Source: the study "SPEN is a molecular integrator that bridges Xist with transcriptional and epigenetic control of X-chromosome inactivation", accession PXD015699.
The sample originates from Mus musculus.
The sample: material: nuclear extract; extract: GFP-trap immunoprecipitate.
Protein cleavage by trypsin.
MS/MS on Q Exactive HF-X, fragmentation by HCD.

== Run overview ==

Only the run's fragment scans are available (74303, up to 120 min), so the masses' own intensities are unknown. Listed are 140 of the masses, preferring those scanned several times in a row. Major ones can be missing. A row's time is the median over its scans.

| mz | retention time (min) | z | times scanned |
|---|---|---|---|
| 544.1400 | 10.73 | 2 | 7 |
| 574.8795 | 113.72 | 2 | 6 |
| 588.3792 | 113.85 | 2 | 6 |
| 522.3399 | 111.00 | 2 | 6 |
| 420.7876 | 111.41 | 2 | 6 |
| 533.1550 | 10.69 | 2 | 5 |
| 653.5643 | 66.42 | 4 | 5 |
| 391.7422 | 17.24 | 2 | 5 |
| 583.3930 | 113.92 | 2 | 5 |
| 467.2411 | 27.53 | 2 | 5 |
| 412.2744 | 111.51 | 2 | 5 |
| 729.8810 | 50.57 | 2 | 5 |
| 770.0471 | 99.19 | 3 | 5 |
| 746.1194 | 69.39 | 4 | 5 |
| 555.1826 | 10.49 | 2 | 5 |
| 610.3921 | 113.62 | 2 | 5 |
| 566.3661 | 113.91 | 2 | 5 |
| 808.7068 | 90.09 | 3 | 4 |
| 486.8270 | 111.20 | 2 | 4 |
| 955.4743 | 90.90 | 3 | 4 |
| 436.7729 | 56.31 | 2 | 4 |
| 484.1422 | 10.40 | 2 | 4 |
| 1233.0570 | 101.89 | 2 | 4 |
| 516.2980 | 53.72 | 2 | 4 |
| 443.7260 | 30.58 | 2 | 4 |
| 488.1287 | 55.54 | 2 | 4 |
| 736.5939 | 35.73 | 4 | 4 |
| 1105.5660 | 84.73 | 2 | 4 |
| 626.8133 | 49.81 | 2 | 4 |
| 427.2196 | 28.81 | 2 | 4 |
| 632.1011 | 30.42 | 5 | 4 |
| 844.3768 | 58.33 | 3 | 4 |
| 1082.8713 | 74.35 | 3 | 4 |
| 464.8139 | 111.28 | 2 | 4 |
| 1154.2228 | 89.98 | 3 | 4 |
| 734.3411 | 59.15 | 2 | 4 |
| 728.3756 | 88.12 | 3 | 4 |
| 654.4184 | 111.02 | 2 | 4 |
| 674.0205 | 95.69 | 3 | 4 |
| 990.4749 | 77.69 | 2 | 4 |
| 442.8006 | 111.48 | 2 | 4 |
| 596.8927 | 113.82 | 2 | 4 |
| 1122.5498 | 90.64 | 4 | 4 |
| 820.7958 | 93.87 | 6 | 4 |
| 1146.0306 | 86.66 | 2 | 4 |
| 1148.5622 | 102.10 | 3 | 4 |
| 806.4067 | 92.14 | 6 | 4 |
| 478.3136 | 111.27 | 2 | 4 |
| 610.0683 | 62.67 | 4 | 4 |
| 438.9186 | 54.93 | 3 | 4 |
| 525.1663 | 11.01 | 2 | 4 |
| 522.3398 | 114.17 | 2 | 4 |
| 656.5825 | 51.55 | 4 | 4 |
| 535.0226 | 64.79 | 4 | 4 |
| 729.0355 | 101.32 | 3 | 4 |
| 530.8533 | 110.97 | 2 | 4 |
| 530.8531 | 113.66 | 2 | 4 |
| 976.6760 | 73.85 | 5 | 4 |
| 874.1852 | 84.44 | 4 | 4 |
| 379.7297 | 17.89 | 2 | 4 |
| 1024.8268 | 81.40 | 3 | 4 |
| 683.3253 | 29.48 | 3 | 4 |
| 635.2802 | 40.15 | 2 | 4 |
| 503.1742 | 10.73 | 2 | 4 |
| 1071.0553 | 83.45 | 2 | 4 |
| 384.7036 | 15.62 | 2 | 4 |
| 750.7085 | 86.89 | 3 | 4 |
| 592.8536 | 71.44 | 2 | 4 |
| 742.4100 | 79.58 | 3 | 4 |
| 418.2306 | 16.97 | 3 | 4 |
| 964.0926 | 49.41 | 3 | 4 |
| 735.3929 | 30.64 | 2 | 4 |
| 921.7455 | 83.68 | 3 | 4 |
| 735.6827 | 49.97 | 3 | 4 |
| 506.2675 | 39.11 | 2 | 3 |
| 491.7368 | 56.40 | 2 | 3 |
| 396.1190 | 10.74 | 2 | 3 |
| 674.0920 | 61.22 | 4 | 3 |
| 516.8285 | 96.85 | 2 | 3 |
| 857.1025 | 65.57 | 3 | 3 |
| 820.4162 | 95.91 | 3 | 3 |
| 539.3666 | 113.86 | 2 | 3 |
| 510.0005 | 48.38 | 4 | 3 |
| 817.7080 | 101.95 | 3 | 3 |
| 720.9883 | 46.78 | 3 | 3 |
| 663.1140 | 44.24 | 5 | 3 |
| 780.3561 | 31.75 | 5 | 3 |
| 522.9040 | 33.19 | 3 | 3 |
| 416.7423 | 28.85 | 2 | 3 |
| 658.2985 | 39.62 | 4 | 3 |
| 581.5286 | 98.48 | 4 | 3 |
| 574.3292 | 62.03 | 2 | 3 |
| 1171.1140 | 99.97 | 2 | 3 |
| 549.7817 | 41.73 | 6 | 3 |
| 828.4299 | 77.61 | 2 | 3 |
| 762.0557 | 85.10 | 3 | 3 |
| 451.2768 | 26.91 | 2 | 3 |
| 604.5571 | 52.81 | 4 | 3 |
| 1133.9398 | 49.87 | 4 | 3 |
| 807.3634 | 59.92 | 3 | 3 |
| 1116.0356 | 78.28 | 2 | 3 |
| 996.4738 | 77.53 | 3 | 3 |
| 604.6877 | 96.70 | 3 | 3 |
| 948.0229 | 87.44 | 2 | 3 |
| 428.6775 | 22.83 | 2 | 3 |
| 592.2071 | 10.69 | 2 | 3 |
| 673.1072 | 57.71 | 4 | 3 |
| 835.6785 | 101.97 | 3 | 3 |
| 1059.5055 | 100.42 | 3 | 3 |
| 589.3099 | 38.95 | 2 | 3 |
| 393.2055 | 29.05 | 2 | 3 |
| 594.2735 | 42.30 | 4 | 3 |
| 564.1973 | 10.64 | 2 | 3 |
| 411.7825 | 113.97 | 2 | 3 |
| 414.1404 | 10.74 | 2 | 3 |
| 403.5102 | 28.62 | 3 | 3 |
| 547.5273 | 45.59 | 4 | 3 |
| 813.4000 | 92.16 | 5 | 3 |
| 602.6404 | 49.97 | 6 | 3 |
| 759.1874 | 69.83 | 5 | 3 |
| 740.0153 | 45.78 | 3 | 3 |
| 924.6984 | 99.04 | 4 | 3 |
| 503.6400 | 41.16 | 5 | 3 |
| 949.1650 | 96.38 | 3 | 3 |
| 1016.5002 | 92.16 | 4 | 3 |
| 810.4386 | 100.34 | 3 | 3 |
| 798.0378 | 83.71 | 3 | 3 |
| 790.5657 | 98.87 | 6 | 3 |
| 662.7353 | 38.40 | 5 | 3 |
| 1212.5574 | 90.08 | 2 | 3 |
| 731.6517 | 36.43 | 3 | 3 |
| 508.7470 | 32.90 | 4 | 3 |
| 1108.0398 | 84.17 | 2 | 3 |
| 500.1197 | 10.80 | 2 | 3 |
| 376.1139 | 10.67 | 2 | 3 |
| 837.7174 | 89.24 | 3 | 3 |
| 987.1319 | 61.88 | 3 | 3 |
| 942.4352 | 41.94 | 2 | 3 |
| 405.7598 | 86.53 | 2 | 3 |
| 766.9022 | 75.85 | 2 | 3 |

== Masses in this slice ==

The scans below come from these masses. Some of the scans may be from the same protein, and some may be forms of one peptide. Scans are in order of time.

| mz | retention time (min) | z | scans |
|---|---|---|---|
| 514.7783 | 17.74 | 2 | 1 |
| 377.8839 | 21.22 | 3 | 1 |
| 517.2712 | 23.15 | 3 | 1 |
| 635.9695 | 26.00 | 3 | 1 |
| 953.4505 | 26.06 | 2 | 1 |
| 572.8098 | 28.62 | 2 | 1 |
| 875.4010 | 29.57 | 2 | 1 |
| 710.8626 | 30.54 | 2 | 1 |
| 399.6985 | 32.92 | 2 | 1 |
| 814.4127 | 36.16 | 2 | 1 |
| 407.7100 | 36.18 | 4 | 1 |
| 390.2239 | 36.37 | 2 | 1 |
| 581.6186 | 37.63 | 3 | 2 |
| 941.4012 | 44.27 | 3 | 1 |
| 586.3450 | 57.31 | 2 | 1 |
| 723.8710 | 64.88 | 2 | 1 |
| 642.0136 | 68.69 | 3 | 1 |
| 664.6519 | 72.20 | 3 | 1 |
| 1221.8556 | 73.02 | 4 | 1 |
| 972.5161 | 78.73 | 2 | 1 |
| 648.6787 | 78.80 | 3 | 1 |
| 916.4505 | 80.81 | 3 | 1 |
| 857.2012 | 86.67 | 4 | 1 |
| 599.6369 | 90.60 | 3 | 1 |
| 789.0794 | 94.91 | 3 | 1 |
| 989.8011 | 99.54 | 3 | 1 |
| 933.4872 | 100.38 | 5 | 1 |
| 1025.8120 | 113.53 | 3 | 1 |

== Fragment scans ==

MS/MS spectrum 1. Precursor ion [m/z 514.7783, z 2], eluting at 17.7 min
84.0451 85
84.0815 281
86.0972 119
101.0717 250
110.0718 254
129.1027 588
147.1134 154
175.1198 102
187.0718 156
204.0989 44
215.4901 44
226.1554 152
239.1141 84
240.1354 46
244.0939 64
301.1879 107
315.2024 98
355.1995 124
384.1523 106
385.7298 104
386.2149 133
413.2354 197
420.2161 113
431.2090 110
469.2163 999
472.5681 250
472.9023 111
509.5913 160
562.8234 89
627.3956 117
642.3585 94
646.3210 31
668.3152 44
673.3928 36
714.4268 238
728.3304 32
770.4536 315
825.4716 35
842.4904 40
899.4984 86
Fragment annotation: [(84.05, "imm Q-NH3"), (84.08, "imm K-NH3"), (86.10, "imm L/I"), (101.07, "imm Q"), (129.10, "y1-H2O"), (147.11, "y1"), (187.07, "b2"), (384.15, "b4-H2O"), (413.24, "y7-NH3 2+"), (627.40, "y5"), (714.43, "y6"), (842.49, "y7")]
ID: ADQSLPNRK
Match confidence: 0.98

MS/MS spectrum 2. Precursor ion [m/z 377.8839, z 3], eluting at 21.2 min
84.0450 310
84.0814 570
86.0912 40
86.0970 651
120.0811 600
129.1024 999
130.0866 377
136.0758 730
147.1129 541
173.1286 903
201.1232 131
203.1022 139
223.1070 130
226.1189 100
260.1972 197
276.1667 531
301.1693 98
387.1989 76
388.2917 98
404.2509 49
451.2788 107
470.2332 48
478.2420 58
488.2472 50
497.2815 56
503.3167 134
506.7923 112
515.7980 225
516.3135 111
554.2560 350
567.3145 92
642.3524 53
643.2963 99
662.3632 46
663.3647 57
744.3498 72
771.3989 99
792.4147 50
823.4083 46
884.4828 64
Fragment annotation: [(84.05, "imm E-H2O"), (84.08, "imm K-NH3"), (86.10, "imm L/I"), (129.10, "y1-H2O"), (130.09, "y1-NH3"), (147.11, "y1"), (203.10, "a2"), (260.20, "y2"), (387.20, "b3"), (388.29, "y3"), (451.28, "y7 2+"), (503.32, "y4"), (506.79, "y8-H2O 2+"), (515.80, "y8 2+"), (744.35, "b6")]
ID: TERELDKIK
Match confidence: 0.99

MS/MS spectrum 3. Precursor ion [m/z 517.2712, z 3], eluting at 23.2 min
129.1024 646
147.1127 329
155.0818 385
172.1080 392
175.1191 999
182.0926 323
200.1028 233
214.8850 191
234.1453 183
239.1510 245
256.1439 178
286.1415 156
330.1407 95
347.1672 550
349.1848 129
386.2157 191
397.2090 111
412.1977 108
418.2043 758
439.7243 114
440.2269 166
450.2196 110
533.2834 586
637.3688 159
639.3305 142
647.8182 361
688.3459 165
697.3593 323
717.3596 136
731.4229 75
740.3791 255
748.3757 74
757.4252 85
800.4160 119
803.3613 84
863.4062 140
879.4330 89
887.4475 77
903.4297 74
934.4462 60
Fragment annotation: [(175.12, "y1"), (239.15, "b2-NH3"), (386.22, "y3"), (533.28, "b4"), (639.33, "y5-NH3"), (647.82, "y10 2+"), (688.35, "b11 2+"), (717.36, "y11-NH3 2+"), (740.38, "y6-NH3")]
ID: VRYNPYTNRPNR
Match confidence: 0.90

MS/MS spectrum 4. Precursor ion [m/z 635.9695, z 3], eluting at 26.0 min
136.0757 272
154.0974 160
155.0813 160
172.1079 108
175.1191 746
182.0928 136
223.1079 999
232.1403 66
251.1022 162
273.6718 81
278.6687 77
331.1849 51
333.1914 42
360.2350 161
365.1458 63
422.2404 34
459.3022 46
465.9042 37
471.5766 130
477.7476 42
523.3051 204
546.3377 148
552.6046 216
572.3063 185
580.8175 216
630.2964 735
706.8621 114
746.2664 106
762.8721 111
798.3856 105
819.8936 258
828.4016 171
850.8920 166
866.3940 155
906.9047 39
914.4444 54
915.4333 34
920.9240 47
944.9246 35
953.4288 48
Fragment annotation: [(136.08, "imm Y"), (175.12, "y1"), (223.11, "a2"), (251.10, "b2"), (278.67, "y4 2+"), (365.15, "b3"), (523.31, "y8 2+"), (552.60, "y13 3+"), (572.31, "y9-NH3 2+"), (580.82, "y9 2+"), (630.30, "precursor-NH3 3+"), (706.86, "y11 2+"), (746.27, "b6"), (762.87, "y12-NH3 2+"), (819.89, "y13-NH3 2+"), (828.40, "y13 2+"), (866.39, "b14 2+")]
ID: SYNEHDDRVSFPQRR
Match confidence: 0.99

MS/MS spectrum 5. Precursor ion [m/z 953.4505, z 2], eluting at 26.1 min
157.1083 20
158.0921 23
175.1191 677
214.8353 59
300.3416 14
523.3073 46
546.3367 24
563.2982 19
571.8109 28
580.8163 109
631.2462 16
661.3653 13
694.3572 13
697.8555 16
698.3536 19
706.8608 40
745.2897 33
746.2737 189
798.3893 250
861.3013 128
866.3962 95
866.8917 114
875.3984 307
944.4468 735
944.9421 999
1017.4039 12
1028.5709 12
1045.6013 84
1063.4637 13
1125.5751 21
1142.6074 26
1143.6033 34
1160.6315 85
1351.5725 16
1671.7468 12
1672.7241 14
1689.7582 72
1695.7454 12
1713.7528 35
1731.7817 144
Same neutral mass as scan 4, in a different charge state and at about the same time. Shared peaks include scan 4's b6, b14 2+, y1, y8 2+, y9 2+ and y11 2+.
Fragment annotation: [(157.11, "y1-H2O"), (158.09, "y1-NH3"), (175.12, "y1"), (523.31, "y8 2+"), (571.81, "y9-H2O 2+"), (580.82, "y9 2+"), (631.25, "b5"), (697.86, "y11-H2O 2+"), (698.35, "y11-NH3 2+"), (706.86, "y11 2+"), (746.27, "b6"), (861.30, "b7"), (866.40, "b14 2+"), (866.89, "b14 2+ iso1"), (944.45, "precursor-H2O 2+"), (944.94, "precursor-NH3 2+"), (1017.40, "b8"), (1028.57, "y8-NH3"), (1045.60, "y8"), (1143.60, "y9-NH3"), (1160.63, "y9"), (1731.78, "b14")]
ID: SYNEHDDRVSFPQRR
Match confidence: 0.90

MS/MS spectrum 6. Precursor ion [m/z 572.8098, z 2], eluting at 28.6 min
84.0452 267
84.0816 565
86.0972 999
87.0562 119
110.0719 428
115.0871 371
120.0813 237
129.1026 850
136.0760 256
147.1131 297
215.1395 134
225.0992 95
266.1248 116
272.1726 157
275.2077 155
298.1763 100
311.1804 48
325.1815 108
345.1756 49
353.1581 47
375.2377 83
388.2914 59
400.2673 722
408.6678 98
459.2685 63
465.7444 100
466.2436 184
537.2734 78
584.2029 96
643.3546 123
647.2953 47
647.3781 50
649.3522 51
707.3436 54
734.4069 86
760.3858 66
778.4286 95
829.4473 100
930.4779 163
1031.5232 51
Fragment annotation: [(84.05, "imm Q-NH3"), (84.08, "imm K-NH3"), (86.10, "imm L/I"), (129.10, "y1-H2O"), (147.11, "y1"), (215.14, "b2"), (298.18, "b3-H2O"), (400.27, "y3"), (465.74, "y7 2+"), (643.35, "y5"), (930.48, "y7"), (1031.52, "y8")]
ID: ITTWQDPRK
Match confidence: 0.99

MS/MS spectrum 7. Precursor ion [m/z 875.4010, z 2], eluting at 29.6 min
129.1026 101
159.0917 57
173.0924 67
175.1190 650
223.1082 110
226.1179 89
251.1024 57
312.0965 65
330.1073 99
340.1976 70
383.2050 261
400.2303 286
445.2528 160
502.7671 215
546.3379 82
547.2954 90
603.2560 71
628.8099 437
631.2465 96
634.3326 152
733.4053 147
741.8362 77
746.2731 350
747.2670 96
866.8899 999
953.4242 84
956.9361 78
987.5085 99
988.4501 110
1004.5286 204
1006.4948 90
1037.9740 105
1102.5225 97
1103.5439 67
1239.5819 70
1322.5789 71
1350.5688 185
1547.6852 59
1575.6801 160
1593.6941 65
Relative to scan 5, the neutral mass is about 156.10 Da lighter. Recurring here: that scan's b5, b6 and y1. Moved by the same mass, divided by the ion's charge: scan 5's b14 to 1575.68 (b13 here), y8 2+ to 445.25 (y7 2+ here), y9 to 1004.53 (y8 here), y9 2+ to 502.77 (y8 2+ here), y11 2+ to 628.81 (y10 2+ here).
Fragment annotation: [(175.12, "y1"), (223.11, "a2"), (226.12, "int PQ"), (251.10, "b2"), (383.21, "y3-NH3"), (400.23, "y3"), (445.25, "y7 2+"), (502.77, "y8 2+"), (547.30, "y4"), (603.26, "a5"), (628.81, "y10 2+"), (631.25, "b5"), (634.33, "y5"), (733.41, "y6"), (741.84, "y12-NH3 2+"), (746.27, "b6"), (866.89, "precursor-NH3 2+"), (987.51, "y8-NH3"), (1004.53, "y8"), (1102.52, "y9-NH3"), (1239.58, "y10-NH3"), (1322.58, "a11"), (1350.57, "b11"), (1547.69, "a13"), (1575.68, "b13")]
ID: SYNEHDDRVSFPQR
Match confidence: 0.99

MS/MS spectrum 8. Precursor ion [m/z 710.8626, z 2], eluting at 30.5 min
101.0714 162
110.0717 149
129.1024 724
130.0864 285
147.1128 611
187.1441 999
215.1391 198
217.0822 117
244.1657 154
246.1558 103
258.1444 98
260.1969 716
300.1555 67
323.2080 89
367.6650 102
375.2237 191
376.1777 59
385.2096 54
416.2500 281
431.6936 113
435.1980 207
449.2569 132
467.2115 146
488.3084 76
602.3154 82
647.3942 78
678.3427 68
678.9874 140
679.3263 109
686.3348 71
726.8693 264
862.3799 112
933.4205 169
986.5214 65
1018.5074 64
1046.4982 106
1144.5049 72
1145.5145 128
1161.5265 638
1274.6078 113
Fragment annotation: [(101.07, "imm Q"), (129.10, "y1-H2O"), (130.09, "y1-NH3"), (147.11, "y1"), (260.20, "y2"), (300.16, "int ALD"), (367.67, "b6 2+"), (375.22, "y3"), (431.69, "b7 2+"), (435.20, "b3"), (467.21, "b8 2+"), (488.31, "y4"), (862.38, "b7"), (933.42, "b8"), (986.52, "y9"), (1018.51, "a9"), (1046.50, "b9"), (1144.50, "b10-NH3"), (1161.53, "b10"), (1274.61, "b11")]
ID: RYDGNQQALDLK
Match confidence: 0.99

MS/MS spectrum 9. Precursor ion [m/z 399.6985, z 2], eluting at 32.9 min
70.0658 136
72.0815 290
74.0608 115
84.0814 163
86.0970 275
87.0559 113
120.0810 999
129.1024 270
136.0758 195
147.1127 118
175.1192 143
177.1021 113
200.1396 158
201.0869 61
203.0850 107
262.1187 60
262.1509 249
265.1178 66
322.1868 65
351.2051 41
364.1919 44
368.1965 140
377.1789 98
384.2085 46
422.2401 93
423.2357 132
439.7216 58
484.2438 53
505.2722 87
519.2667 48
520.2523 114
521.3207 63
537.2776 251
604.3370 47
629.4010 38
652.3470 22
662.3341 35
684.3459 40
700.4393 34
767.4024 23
Fragment annotation: [(74.06, "imm T"), (87.06, "a2"), (120.08, "imm F"), (175.12, "y1"), (262.12, "b3"), (322.19, "y2"), (423.24, "y3"), (519.27, "y4-H2O"), (520.25, "y4-NH3"), (537.28, "y4"), (684.35, "y5")]
ID: GGFNTFR
Match confidence: 0.99
Probably mixed in: NLAEYVKDSR (3+, m/z 398.88): y2 262.15, y3 377.18, y4 505.27, y5 604.34, y6 767.40

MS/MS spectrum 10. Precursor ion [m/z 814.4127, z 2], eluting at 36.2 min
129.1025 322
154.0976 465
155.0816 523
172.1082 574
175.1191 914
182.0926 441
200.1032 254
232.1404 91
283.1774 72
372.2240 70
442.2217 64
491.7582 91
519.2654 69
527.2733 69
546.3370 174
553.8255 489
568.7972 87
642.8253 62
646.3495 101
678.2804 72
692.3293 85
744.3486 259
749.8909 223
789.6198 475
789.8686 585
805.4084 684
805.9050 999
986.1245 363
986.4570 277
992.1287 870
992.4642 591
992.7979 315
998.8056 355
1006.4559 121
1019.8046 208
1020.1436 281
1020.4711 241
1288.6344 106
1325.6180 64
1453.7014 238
Fragment annotation: [(175.12, "y1"), (553.83, "y9 2+"), (678.28, "b5"), (749.89, "y12 2+"), (805.41, "precursor-H2O 2+"), (805.91, "precursor-NH3 2+"), (1325.62, "b11"), (1453.70, "b12")]
ID: ENYDRGYSNLLKR
Match confidence: 0.90

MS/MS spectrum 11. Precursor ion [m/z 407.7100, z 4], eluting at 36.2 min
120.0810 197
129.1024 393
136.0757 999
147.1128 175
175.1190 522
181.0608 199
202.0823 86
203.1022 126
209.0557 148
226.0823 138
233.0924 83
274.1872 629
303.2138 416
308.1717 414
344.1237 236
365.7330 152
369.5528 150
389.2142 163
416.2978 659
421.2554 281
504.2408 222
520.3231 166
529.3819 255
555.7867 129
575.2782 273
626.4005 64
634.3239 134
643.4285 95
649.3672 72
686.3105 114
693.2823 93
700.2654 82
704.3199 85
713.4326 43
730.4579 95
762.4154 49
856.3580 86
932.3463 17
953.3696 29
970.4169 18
Fragment annotation: [(136.08, "imm Y"), (175.12, "y1"), (202.08, "int SN"), (226.08, "b2-H2O"), (303.21, "y2"), (365.73, "y6 2+"), (369.55, "y9 3+"), (416.30, "y3"), (529.38, "y4"), (626.40, "y5-NH3"), (643.43, "y5"), (713.43, "y6-NH3"), (730.46, "y6")]
ID: ENYDRGYSNLLKR
Match confidence: 0.99
Probably mixed in: GHLLVEADDVR (3+, m/z 408.55): y2 274.19, b3 308.17, y3 389.21, b4 421.26, y4 504.24, b5 520.32, y5 575.28, b6 649.37, y6 704.32

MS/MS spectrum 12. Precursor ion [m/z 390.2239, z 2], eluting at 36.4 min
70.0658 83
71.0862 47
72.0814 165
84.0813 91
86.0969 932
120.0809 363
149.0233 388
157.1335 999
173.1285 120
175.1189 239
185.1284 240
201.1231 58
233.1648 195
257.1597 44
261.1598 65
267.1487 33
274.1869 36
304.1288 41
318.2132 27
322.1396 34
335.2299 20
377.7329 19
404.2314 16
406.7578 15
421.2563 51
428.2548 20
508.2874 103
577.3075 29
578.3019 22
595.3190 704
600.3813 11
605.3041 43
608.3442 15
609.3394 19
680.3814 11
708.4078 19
Fragment annotation: [(72.08, "imm V"), (86.10, "imm L/I"), (120.08, "imm F"), (157.13, "a2"), (173.13, "int LS-CO"), (175.12, "y1"), (185.13, "b2"), (201.12, "int LS"), (257.16, "y2-NH3"), (274.19, "y2"), (304.13, "int SSF-H2O"), (322.14, "int SSF"), (404.23, "y3-NH3"), (421.26, "y3"), (508.29, "y4"), (577.31, "y5-H2O"), (595.32, "y5"), (708.41, "y6")]
ID: ALSSFVR
Match confidence: 0.99

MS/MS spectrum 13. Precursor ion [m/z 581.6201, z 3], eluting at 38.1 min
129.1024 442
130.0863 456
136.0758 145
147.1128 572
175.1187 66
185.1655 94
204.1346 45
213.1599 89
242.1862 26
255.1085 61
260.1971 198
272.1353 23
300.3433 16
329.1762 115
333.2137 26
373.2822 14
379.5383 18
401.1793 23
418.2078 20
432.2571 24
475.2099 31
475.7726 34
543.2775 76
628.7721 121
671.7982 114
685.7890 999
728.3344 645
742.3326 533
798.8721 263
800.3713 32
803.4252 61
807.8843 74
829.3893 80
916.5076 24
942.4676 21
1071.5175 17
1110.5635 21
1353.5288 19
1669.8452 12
Fragment annotation: [(129.10, "y1-H2O"), (130.09, "y1-NH3"), (136.08, "imm Y"), (147.11, "y1"), (242.19, "y2-H2O"), (255.11, "b2-NH3"), (260.20, "y2"), (272.14, "b2"), (373.28, "y3"), (401.18, "b3"), (475.21, "b7 2+"), (475.77, "y8 2+"), (543.28, "y13 3+"), (628.77, "b10 2+"), (685.79, "b11 2+"), (742.33, "b12 2+"), (798.87, "b13 2+")]
ID: DRENYDRGYSNLLK
Match confidence: 0.99

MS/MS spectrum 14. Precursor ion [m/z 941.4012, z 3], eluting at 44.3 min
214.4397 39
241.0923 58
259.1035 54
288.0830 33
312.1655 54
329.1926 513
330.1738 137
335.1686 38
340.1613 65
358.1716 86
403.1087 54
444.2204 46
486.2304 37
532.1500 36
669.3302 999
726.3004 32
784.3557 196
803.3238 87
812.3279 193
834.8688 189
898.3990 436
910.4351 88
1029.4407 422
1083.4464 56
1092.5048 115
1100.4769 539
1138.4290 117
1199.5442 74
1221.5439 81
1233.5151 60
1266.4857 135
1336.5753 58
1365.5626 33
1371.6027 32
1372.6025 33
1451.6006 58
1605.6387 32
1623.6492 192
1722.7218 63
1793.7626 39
Fragment annotation: [(241.09, "b4-H2O"), (259.10, "b4"), (288.08, "int DDG"), (312.17, "y3-NH3"), (329.19, "y3"), (330.17, "a5"), (335.17, "y6 2+"), (340.16, "b5-H2O"), (358.17, "b5"), (403.11, "int DDGD"), (444.22, "y4"), (486.23, "b6"), (669.33, "y6"), (726.30, "b14 2+"), (784.36, "y7"), (803.32, "b16-H2O 2+"), (812.33, "b16 2+"), (898.40, "y8"), (1029.44, "y9"), (1083.45, "y10-NH3"), (1092.50, "b11"), (1100.48, "y10"), (1199.54, "y11"), (1221.54, "b12"), (1336.58, "b13"), (1371.60, "y13"), (1372.60, "y13 iso1"), (1451.60, "b14"), (1605.64, "b16-H2O"), (1623.65, "b16"), (1722.72, "b17"), (1793.76, "b18")]
ID: GGSGVQSSRFEEDDGDVAMNDPQDGPR
Match confidence: 0.99

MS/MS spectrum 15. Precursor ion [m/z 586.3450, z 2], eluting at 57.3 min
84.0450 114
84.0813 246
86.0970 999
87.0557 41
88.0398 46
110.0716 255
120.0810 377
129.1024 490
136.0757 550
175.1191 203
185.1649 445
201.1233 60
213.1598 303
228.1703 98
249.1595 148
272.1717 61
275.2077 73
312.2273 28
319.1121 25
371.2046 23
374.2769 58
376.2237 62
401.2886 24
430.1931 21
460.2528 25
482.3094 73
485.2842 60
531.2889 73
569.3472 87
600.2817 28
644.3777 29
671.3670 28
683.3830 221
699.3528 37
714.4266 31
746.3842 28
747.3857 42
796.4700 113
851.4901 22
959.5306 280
Fragment annotation: [(86.10, "imm L/I"), (87.06, "imm N"), (136.08, "imm Y"), (175.12, "y1"), (185.16, "a2"), (213.16, "b2"), (272.17, "y2"), (376.22, "b3"), (482.31, "y4"), (683.38, "y6"), (796.47, "y7"), (959.53, "y8")]
ID: VIYINSPLPR
Match confidence: 0.99

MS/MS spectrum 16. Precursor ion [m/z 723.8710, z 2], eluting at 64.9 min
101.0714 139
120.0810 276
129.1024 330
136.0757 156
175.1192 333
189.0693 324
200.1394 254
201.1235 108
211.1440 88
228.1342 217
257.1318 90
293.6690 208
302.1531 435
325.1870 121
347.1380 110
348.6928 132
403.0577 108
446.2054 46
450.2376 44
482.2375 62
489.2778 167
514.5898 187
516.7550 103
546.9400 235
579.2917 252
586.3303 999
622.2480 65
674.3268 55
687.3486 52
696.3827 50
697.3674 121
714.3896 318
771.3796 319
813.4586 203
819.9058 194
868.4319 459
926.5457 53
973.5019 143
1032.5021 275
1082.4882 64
Fragment annotation: [(129.10, "y1-H2O"), (189.07, "b2"), (302.15, "b3"), (450.24, "y4"), (516.76, "y9 2+"), (1032.50, "y9")]
ID: GMLIPEENIATMK
Match confidence: 0.90

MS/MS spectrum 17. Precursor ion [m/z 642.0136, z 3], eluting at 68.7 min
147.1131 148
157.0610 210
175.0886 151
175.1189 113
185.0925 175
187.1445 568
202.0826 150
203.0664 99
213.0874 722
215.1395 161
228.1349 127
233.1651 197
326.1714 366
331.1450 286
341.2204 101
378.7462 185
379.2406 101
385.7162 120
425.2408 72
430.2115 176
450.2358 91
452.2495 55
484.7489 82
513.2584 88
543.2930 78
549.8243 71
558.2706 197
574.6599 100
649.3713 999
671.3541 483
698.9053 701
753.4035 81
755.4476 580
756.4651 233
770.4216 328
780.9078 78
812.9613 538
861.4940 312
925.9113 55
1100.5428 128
Fragment annotation: [(175.12, "y1"), (203.07, "b2"), (326.17, "int PDL"), (378.75, "y6 2+"), (425.24, "int PDLV"), (549.82, "y9 2+"), (574.66, "y15 3+"), (649.37, "y11 2+"), (698.91, "y12 2+"), (755.45, "y13 2+"), (812.96, "y14 2+"), (861.49, "y15 2+")]
ID: SDPDLVAQNIDVVLNRR
Match confidence: 0.99

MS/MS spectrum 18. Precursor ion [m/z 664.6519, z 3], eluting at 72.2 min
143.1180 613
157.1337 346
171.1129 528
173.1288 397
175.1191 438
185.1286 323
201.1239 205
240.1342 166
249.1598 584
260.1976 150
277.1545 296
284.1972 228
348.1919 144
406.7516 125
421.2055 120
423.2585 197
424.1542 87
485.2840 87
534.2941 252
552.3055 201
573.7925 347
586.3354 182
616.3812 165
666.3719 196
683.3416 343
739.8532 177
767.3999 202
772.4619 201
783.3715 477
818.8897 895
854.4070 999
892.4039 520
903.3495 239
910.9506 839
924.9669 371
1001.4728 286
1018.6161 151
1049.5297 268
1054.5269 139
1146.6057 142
Fragment annotation: [(240.13, "b2-H2O"), (260.20, "y2"), (421.21, "b3"), (423.26, "y3"), (534.29, "b4"), (552.31, "y4"), (683.34, "y5"), (892.40, "b7"), (1001.47, "y8")]
ID: KEYLNEDVNGFMEYLK
Match confidence: 0.99

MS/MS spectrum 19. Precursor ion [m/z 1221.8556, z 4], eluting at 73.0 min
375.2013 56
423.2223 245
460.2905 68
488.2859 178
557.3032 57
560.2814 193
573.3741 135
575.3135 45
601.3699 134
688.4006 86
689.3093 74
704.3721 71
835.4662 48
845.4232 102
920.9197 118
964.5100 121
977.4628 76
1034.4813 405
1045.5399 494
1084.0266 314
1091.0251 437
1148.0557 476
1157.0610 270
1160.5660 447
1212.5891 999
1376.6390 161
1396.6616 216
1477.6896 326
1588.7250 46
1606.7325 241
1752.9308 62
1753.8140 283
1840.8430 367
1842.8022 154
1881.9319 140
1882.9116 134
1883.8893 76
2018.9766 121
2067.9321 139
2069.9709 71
Fragment annotation: no assignments
ID: unidentified

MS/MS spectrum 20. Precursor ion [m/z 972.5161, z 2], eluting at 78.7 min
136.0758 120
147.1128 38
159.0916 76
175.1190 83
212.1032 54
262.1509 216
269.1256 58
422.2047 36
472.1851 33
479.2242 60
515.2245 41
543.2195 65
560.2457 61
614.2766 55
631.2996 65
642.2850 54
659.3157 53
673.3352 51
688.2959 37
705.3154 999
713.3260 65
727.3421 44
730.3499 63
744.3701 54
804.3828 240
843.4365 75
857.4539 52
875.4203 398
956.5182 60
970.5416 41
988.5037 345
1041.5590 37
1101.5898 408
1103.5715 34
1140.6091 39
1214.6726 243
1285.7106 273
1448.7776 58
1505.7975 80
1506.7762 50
Fragment annotation: [(136.08, "imm Y"), (175.12, "y1"), (212.10, "int PN"), (262.15, "y2"), (269.13, "int GPN"), (422.20, "b5-NH3"), (479.22, "b6-NH3"), (642.29, "b7-NH3"), (659.32, "b7"), (688.30, "y7-NH3"), (705.32, "y7"), (713.33, "b8-NH3"), (730.35, "b8"), (804.38, "y8"), (843.44, "b9"), (875.42, "y9"), (956.52, "b10"), (988.50, "y10"), (1101.59, "y11"), (1214.67, "y12"), (1285.71, "y13"), (1448.78, "y14"), (1505.80, "y15")]
ID: VAGPNGYAILLAVPGSSDSR
Match confidence: 0.99

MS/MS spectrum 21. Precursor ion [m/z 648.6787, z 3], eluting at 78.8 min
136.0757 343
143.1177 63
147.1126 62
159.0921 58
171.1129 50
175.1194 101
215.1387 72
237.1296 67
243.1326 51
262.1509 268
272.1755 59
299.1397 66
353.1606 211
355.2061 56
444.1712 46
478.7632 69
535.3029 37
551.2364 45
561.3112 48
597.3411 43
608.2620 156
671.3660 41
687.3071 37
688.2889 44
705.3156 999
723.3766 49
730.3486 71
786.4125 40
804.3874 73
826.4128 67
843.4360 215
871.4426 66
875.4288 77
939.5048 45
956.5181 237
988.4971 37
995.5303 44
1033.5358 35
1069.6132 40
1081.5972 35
The same neutral mass as scan 20, at another charge and at about the same time. Recurring here: scan 20's b9, b10, y1, y2, y7, y8, y9 and y10.
Fragment annotation: [(136.08, "imm Y"), (143.12, "a2"), (171.11, "b2"), (175.12, "y1"), (262.15, "y2"), (353.16, "y7 2+"), (444.17, "int PGSSD"), (551.24, "y5"), (608.26, "y6"), (687.31, "y7-H2O"), (688.29, "y7-NH3"), (705.32, "y7"), (730.35, "b8"), (804.39, "y8"), (826.41, "b9-NH3"), (843.44, "b9"), (875.43, "y9"), (939.50, "b10-NH3"), (956.52, "b10"), (988.50, "y10"), (1069.61, "b11")]
ID: VAGPNGYAILLAVPGSSDSR
Match confidence: 0.99

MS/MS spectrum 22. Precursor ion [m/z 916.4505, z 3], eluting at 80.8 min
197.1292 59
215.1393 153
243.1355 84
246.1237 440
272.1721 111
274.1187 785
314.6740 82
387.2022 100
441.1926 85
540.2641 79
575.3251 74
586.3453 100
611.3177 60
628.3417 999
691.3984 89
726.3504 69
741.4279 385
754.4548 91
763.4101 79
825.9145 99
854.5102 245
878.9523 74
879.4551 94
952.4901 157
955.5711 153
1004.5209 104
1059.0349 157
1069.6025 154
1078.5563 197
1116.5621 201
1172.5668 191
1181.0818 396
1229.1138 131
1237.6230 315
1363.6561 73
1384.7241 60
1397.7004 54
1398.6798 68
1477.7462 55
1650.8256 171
Fragment annotation: [(197.13, "int TL-H2O"), (215.14, "int TL"), (243.14, "int IE"), (246.12, "a2"), (274.12, "b2"), (314.67, "y5 2+"), (387.20, "b3"), (611.32, "y5-NH3"), (628.34, "y5"), (741.43, "y6"), (854.51, "y7"), (878.95, "y15 2+"), (879.46, "y15 2+ iso1"), (952.49, "y16 2+"), (955.57, "y8"), (1059.03, "y18 2+"), (1069.60, "y9"), (1116.56, "y19 2+"), (1172.57, "y20-NH3 2+"), (1181.08, "y20 2+"), (1229.11, "y21-NH3 2+"), (1237.62, "y21 2+"), (1384.72, "y12")]
ID: SWIEDNVFRTDNNSNTLLPLQDR
Match confidence: 0.99

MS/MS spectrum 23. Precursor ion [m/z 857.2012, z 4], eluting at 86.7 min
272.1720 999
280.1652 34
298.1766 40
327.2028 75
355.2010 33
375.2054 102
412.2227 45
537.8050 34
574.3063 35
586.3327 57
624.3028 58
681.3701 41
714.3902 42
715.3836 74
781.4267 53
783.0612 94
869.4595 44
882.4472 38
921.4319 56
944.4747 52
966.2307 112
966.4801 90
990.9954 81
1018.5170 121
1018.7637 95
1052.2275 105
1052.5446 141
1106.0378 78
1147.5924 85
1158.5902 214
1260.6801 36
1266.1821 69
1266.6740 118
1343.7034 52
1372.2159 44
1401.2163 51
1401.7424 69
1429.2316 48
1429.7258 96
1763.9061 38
Fragment annotation: [(272.17, "y2"), (280.17, "b3-H2O"), (298.18, "b3"), (327.20, "a4"), (355.20, "b4"), (412.22, "b5"), (624.30, "b7"), (681.37, "int PALRQD"), (715.38, "y13 2+"), (921.43, "b10"), (1052.23, "b31 3+"), (1147.59, "b12"), (1260.68, "b13"), (1401.74, "y26 2+")]
ID: SPLGGPDPAELLLMGSYLGKPGPPEPALRQDPR
Match confidence: 0.90

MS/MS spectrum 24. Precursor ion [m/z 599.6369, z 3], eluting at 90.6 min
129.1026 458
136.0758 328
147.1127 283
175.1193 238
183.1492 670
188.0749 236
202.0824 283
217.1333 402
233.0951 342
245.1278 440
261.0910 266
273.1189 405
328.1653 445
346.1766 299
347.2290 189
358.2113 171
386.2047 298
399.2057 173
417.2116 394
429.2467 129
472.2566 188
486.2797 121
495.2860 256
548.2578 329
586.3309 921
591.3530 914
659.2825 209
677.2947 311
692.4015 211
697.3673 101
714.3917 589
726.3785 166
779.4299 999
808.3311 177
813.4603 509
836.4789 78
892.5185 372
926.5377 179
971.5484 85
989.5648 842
Fragment annotation: [(129.10, "y1-H2O"), (147.11, "y1"), (233.10, "a2"), (261.09, "b2"), (328.17, "int PFT-H2O"), (346.18, "int PFT"), (347.23, "y3"), (417.21, "int PFTA"), (486.28, "y9-H2O 2+"), (495.29, "y9 2+"), (548.26, "int PFTAM"), (591.35, "y5"), (659.28, "b6-H2O"), (677.29, "b6"), (692.40, "y6"), (779.43, "y7"), (808.33, "b7"), (892.52, "y8"), (971.55, "y9-H2O"), (989.56, "y9")]
ID: MEPFTAMPLSTPFSLK
Match confidence: 0.99

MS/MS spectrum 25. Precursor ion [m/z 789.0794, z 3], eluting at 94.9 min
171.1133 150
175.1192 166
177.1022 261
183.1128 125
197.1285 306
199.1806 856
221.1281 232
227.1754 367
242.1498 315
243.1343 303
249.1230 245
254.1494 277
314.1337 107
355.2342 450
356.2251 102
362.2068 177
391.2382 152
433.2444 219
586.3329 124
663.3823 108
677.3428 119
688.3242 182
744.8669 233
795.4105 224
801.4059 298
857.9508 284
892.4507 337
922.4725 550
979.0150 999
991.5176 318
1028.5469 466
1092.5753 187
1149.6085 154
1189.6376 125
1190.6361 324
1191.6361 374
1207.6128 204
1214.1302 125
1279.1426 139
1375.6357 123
Fragment annotation: [(175.12, "y1"), (221.13, "a2"), (249.12, "b2"), (362.21, "b3"), (433.24, "b4"), (663.38, "y5"), (892.45, "y7"), (991.52, "y8"), (1207.61, "y10")]
ID: TFIAVPASNSGLCIVNDELFVR
Match confidence: 0.90
Probably mixed in: LLQLEEENQVLELLIHRDGDFQELMK (4+, m/z 788.91): b2 227.18, b3 355.23, y3 391.24, y6 795.41, y11 1375.64

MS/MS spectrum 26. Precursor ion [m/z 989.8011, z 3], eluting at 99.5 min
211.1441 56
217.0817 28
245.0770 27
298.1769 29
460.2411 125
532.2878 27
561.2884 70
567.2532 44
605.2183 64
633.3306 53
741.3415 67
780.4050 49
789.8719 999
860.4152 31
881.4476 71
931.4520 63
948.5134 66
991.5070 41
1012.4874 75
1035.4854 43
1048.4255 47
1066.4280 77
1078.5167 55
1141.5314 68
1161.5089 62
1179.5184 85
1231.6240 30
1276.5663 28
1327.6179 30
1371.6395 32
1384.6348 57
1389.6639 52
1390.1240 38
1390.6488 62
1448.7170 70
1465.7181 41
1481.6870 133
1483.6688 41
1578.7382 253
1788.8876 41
Fragment annotation: [(211.14, "int LP"), (217.08, "int TD"), (245.08, "int DE"), (532.29, "y5"), (567.25, "int PPGWE"), (605.22, "b5-NH3"), (633.33, "y6"), (741.34, "y13 2+"), (780.41, "y7"), (789.87, "y14 2+"), (881.45, "y8"), (1012.49, "y9"), (1048.43, "b9-H2O"), (1066.43, "b9"), (1141.53, "y10"), (1161.51, "b10-H2O"), (1179.52, "b10"), (1276.57, "b11"), (1327.62, "y11"), (1371.64, "b12-H2O"), (1384.63, "y12"), (1389.66, "b12"), (1481.69, "y13"), (1578.74, "y14"), (1788.89, "y16")]
ID: QQSYDVTDELPLPPGWEMTFTATGQR
Match confidence: 0.99
Probably mixed in: IGYNPDTVAFVPISGWNGDNM[Oxidation]LEPSANMPWFKGWK (4+, m/z 989.47): b8 860.42, b9 931.45, y7 948.51, b10 1078.52, y12 1448.72

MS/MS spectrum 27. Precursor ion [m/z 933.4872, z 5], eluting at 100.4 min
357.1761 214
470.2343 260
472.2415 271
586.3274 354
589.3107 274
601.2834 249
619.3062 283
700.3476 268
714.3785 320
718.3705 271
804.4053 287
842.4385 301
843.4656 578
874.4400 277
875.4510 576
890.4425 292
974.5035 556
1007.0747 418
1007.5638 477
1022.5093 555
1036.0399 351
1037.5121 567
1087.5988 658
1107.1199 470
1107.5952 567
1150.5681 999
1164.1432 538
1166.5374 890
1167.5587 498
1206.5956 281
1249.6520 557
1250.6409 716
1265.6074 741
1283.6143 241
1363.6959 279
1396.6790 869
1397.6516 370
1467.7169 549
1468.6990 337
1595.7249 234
Fragment annotation: no assignments
ID: none found

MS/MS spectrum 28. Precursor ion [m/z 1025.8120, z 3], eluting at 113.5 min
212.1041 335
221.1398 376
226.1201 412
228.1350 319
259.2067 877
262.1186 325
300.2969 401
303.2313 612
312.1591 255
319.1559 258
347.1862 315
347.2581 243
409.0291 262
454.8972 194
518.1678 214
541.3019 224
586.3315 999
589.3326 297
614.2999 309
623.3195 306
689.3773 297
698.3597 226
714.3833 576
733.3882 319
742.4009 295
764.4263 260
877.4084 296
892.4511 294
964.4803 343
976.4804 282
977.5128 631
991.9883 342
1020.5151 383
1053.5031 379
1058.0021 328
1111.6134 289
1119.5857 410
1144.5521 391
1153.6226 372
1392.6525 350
Fragment annotation: no assignments
ID: unassigned

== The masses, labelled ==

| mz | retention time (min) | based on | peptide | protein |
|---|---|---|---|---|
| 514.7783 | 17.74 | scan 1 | ADQSLPNRK | Zcchc9 |
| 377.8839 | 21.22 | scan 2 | TERELDKIK | Nxf1 |
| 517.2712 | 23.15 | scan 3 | VRYNPYTNRPNR | Nxf1 |
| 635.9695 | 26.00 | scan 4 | SYNEHDDRVSFPQRR | Nxf1 |
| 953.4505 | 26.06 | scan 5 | SYNEHDDRVSFPQRR | Nxf1 |
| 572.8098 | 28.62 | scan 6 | ITTWQDPRK | Wwtr1 |
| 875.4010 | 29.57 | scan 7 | SYNEHDDRVSFPQR | Nxf1 |
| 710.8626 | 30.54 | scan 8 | RYDGNQQALDLK | Nxf1 |
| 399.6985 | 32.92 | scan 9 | GGFNTFR | Ddx5 |
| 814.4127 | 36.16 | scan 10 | ENYDRGYSNLLKR | Ddx5 |
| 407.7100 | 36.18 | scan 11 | ENYDRGYSNLLKR | Ddx5 |
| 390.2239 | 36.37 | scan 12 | ALSSFVR | Pom121 |
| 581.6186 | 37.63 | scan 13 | DRENYDRGYSNLLK | Ddx5 |
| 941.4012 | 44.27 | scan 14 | GGSGVQSSRFEEDDGDVAMNDPQDGPR | Nxf1 |
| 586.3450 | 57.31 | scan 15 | VIYINSPLPR | Ice2 |
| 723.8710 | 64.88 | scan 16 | GMLIPEENIATMK | Btbd9 |
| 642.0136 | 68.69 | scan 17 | SDPDLVAQNIDVVLNRR | Nxf1 |
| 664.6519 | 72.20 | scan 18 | KEYLNEDVNGFMEYLK | Zcchc9 |
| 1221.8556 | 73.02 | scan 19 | unlabelled | - |
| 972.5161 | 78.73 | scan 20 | VAGPNGYAILLAVPGSSDSR | Rbm15 |
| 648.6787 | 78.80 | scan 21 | VAGPNGYAILLAVPGSSDSR | Rbm15 |
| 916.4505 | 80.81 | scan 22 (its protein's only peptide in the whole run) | SWIEDNVFRTDNNSNTLLPLQDR | Cpeb2 (rests on one peptide) |
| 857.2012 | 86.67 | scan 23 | SPLGGPDPAELLLMGSYLGKPGPPEPALRQDPR | Pom121 |
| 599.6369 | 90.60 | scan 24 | MEPFTAMPLSTPFSLK | Pom121 |
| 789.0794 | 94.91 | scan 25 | TFIAVPASNSGLCIVNDELFVR | Nxf1 |
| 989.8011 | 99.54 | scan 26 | QQSYDVTDELPLPPGWEMTFTATGQR | Wwtr1 |
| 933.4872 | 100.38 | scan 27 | unlabelled | - |
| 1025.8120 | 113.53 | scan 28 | unlabelled | - |

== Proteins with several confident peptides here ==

- Scans 1 and 18: 2 peptides of Zinc finger CCHC domain-containing protein 9 (Zcchc9, Q8R1J3). These scans cover residues 32-40 and 65-80 of its 271 residues.
- Scans 2, 3, 4, 5, 7, 8, 14, 17 and 25: 8 peptides of Nuclear RNA export factor 1 (Nxf1, Q99JX7). These scans cover residues 7-21, 42-80, 218-229, 233-249, 304-312 and 515-536 of its 618 residues.
- Scans 6 and 26: 2 peptides of WW domain-containing transcription regulator protein 1 (Wwtr1, Q9EPK5). These scans cover residues 115-140 and 149-157 of its 395 residues.
- Scans 9, 10, 11 and 13: 3 peptides of Probable ATP-dependent RNA helicase DDX5 (Ddx5, Q61656). These scans cover residues 503-524 of its 614 residues.
- Scans 12, 23 and 24: 3 peptides of Nuclear envelope pore membrane protein POM 121 (Pom121, Q8K3Z9). These scans cover residues 80-86, 116-148 and 750-765 of its 1200 residues.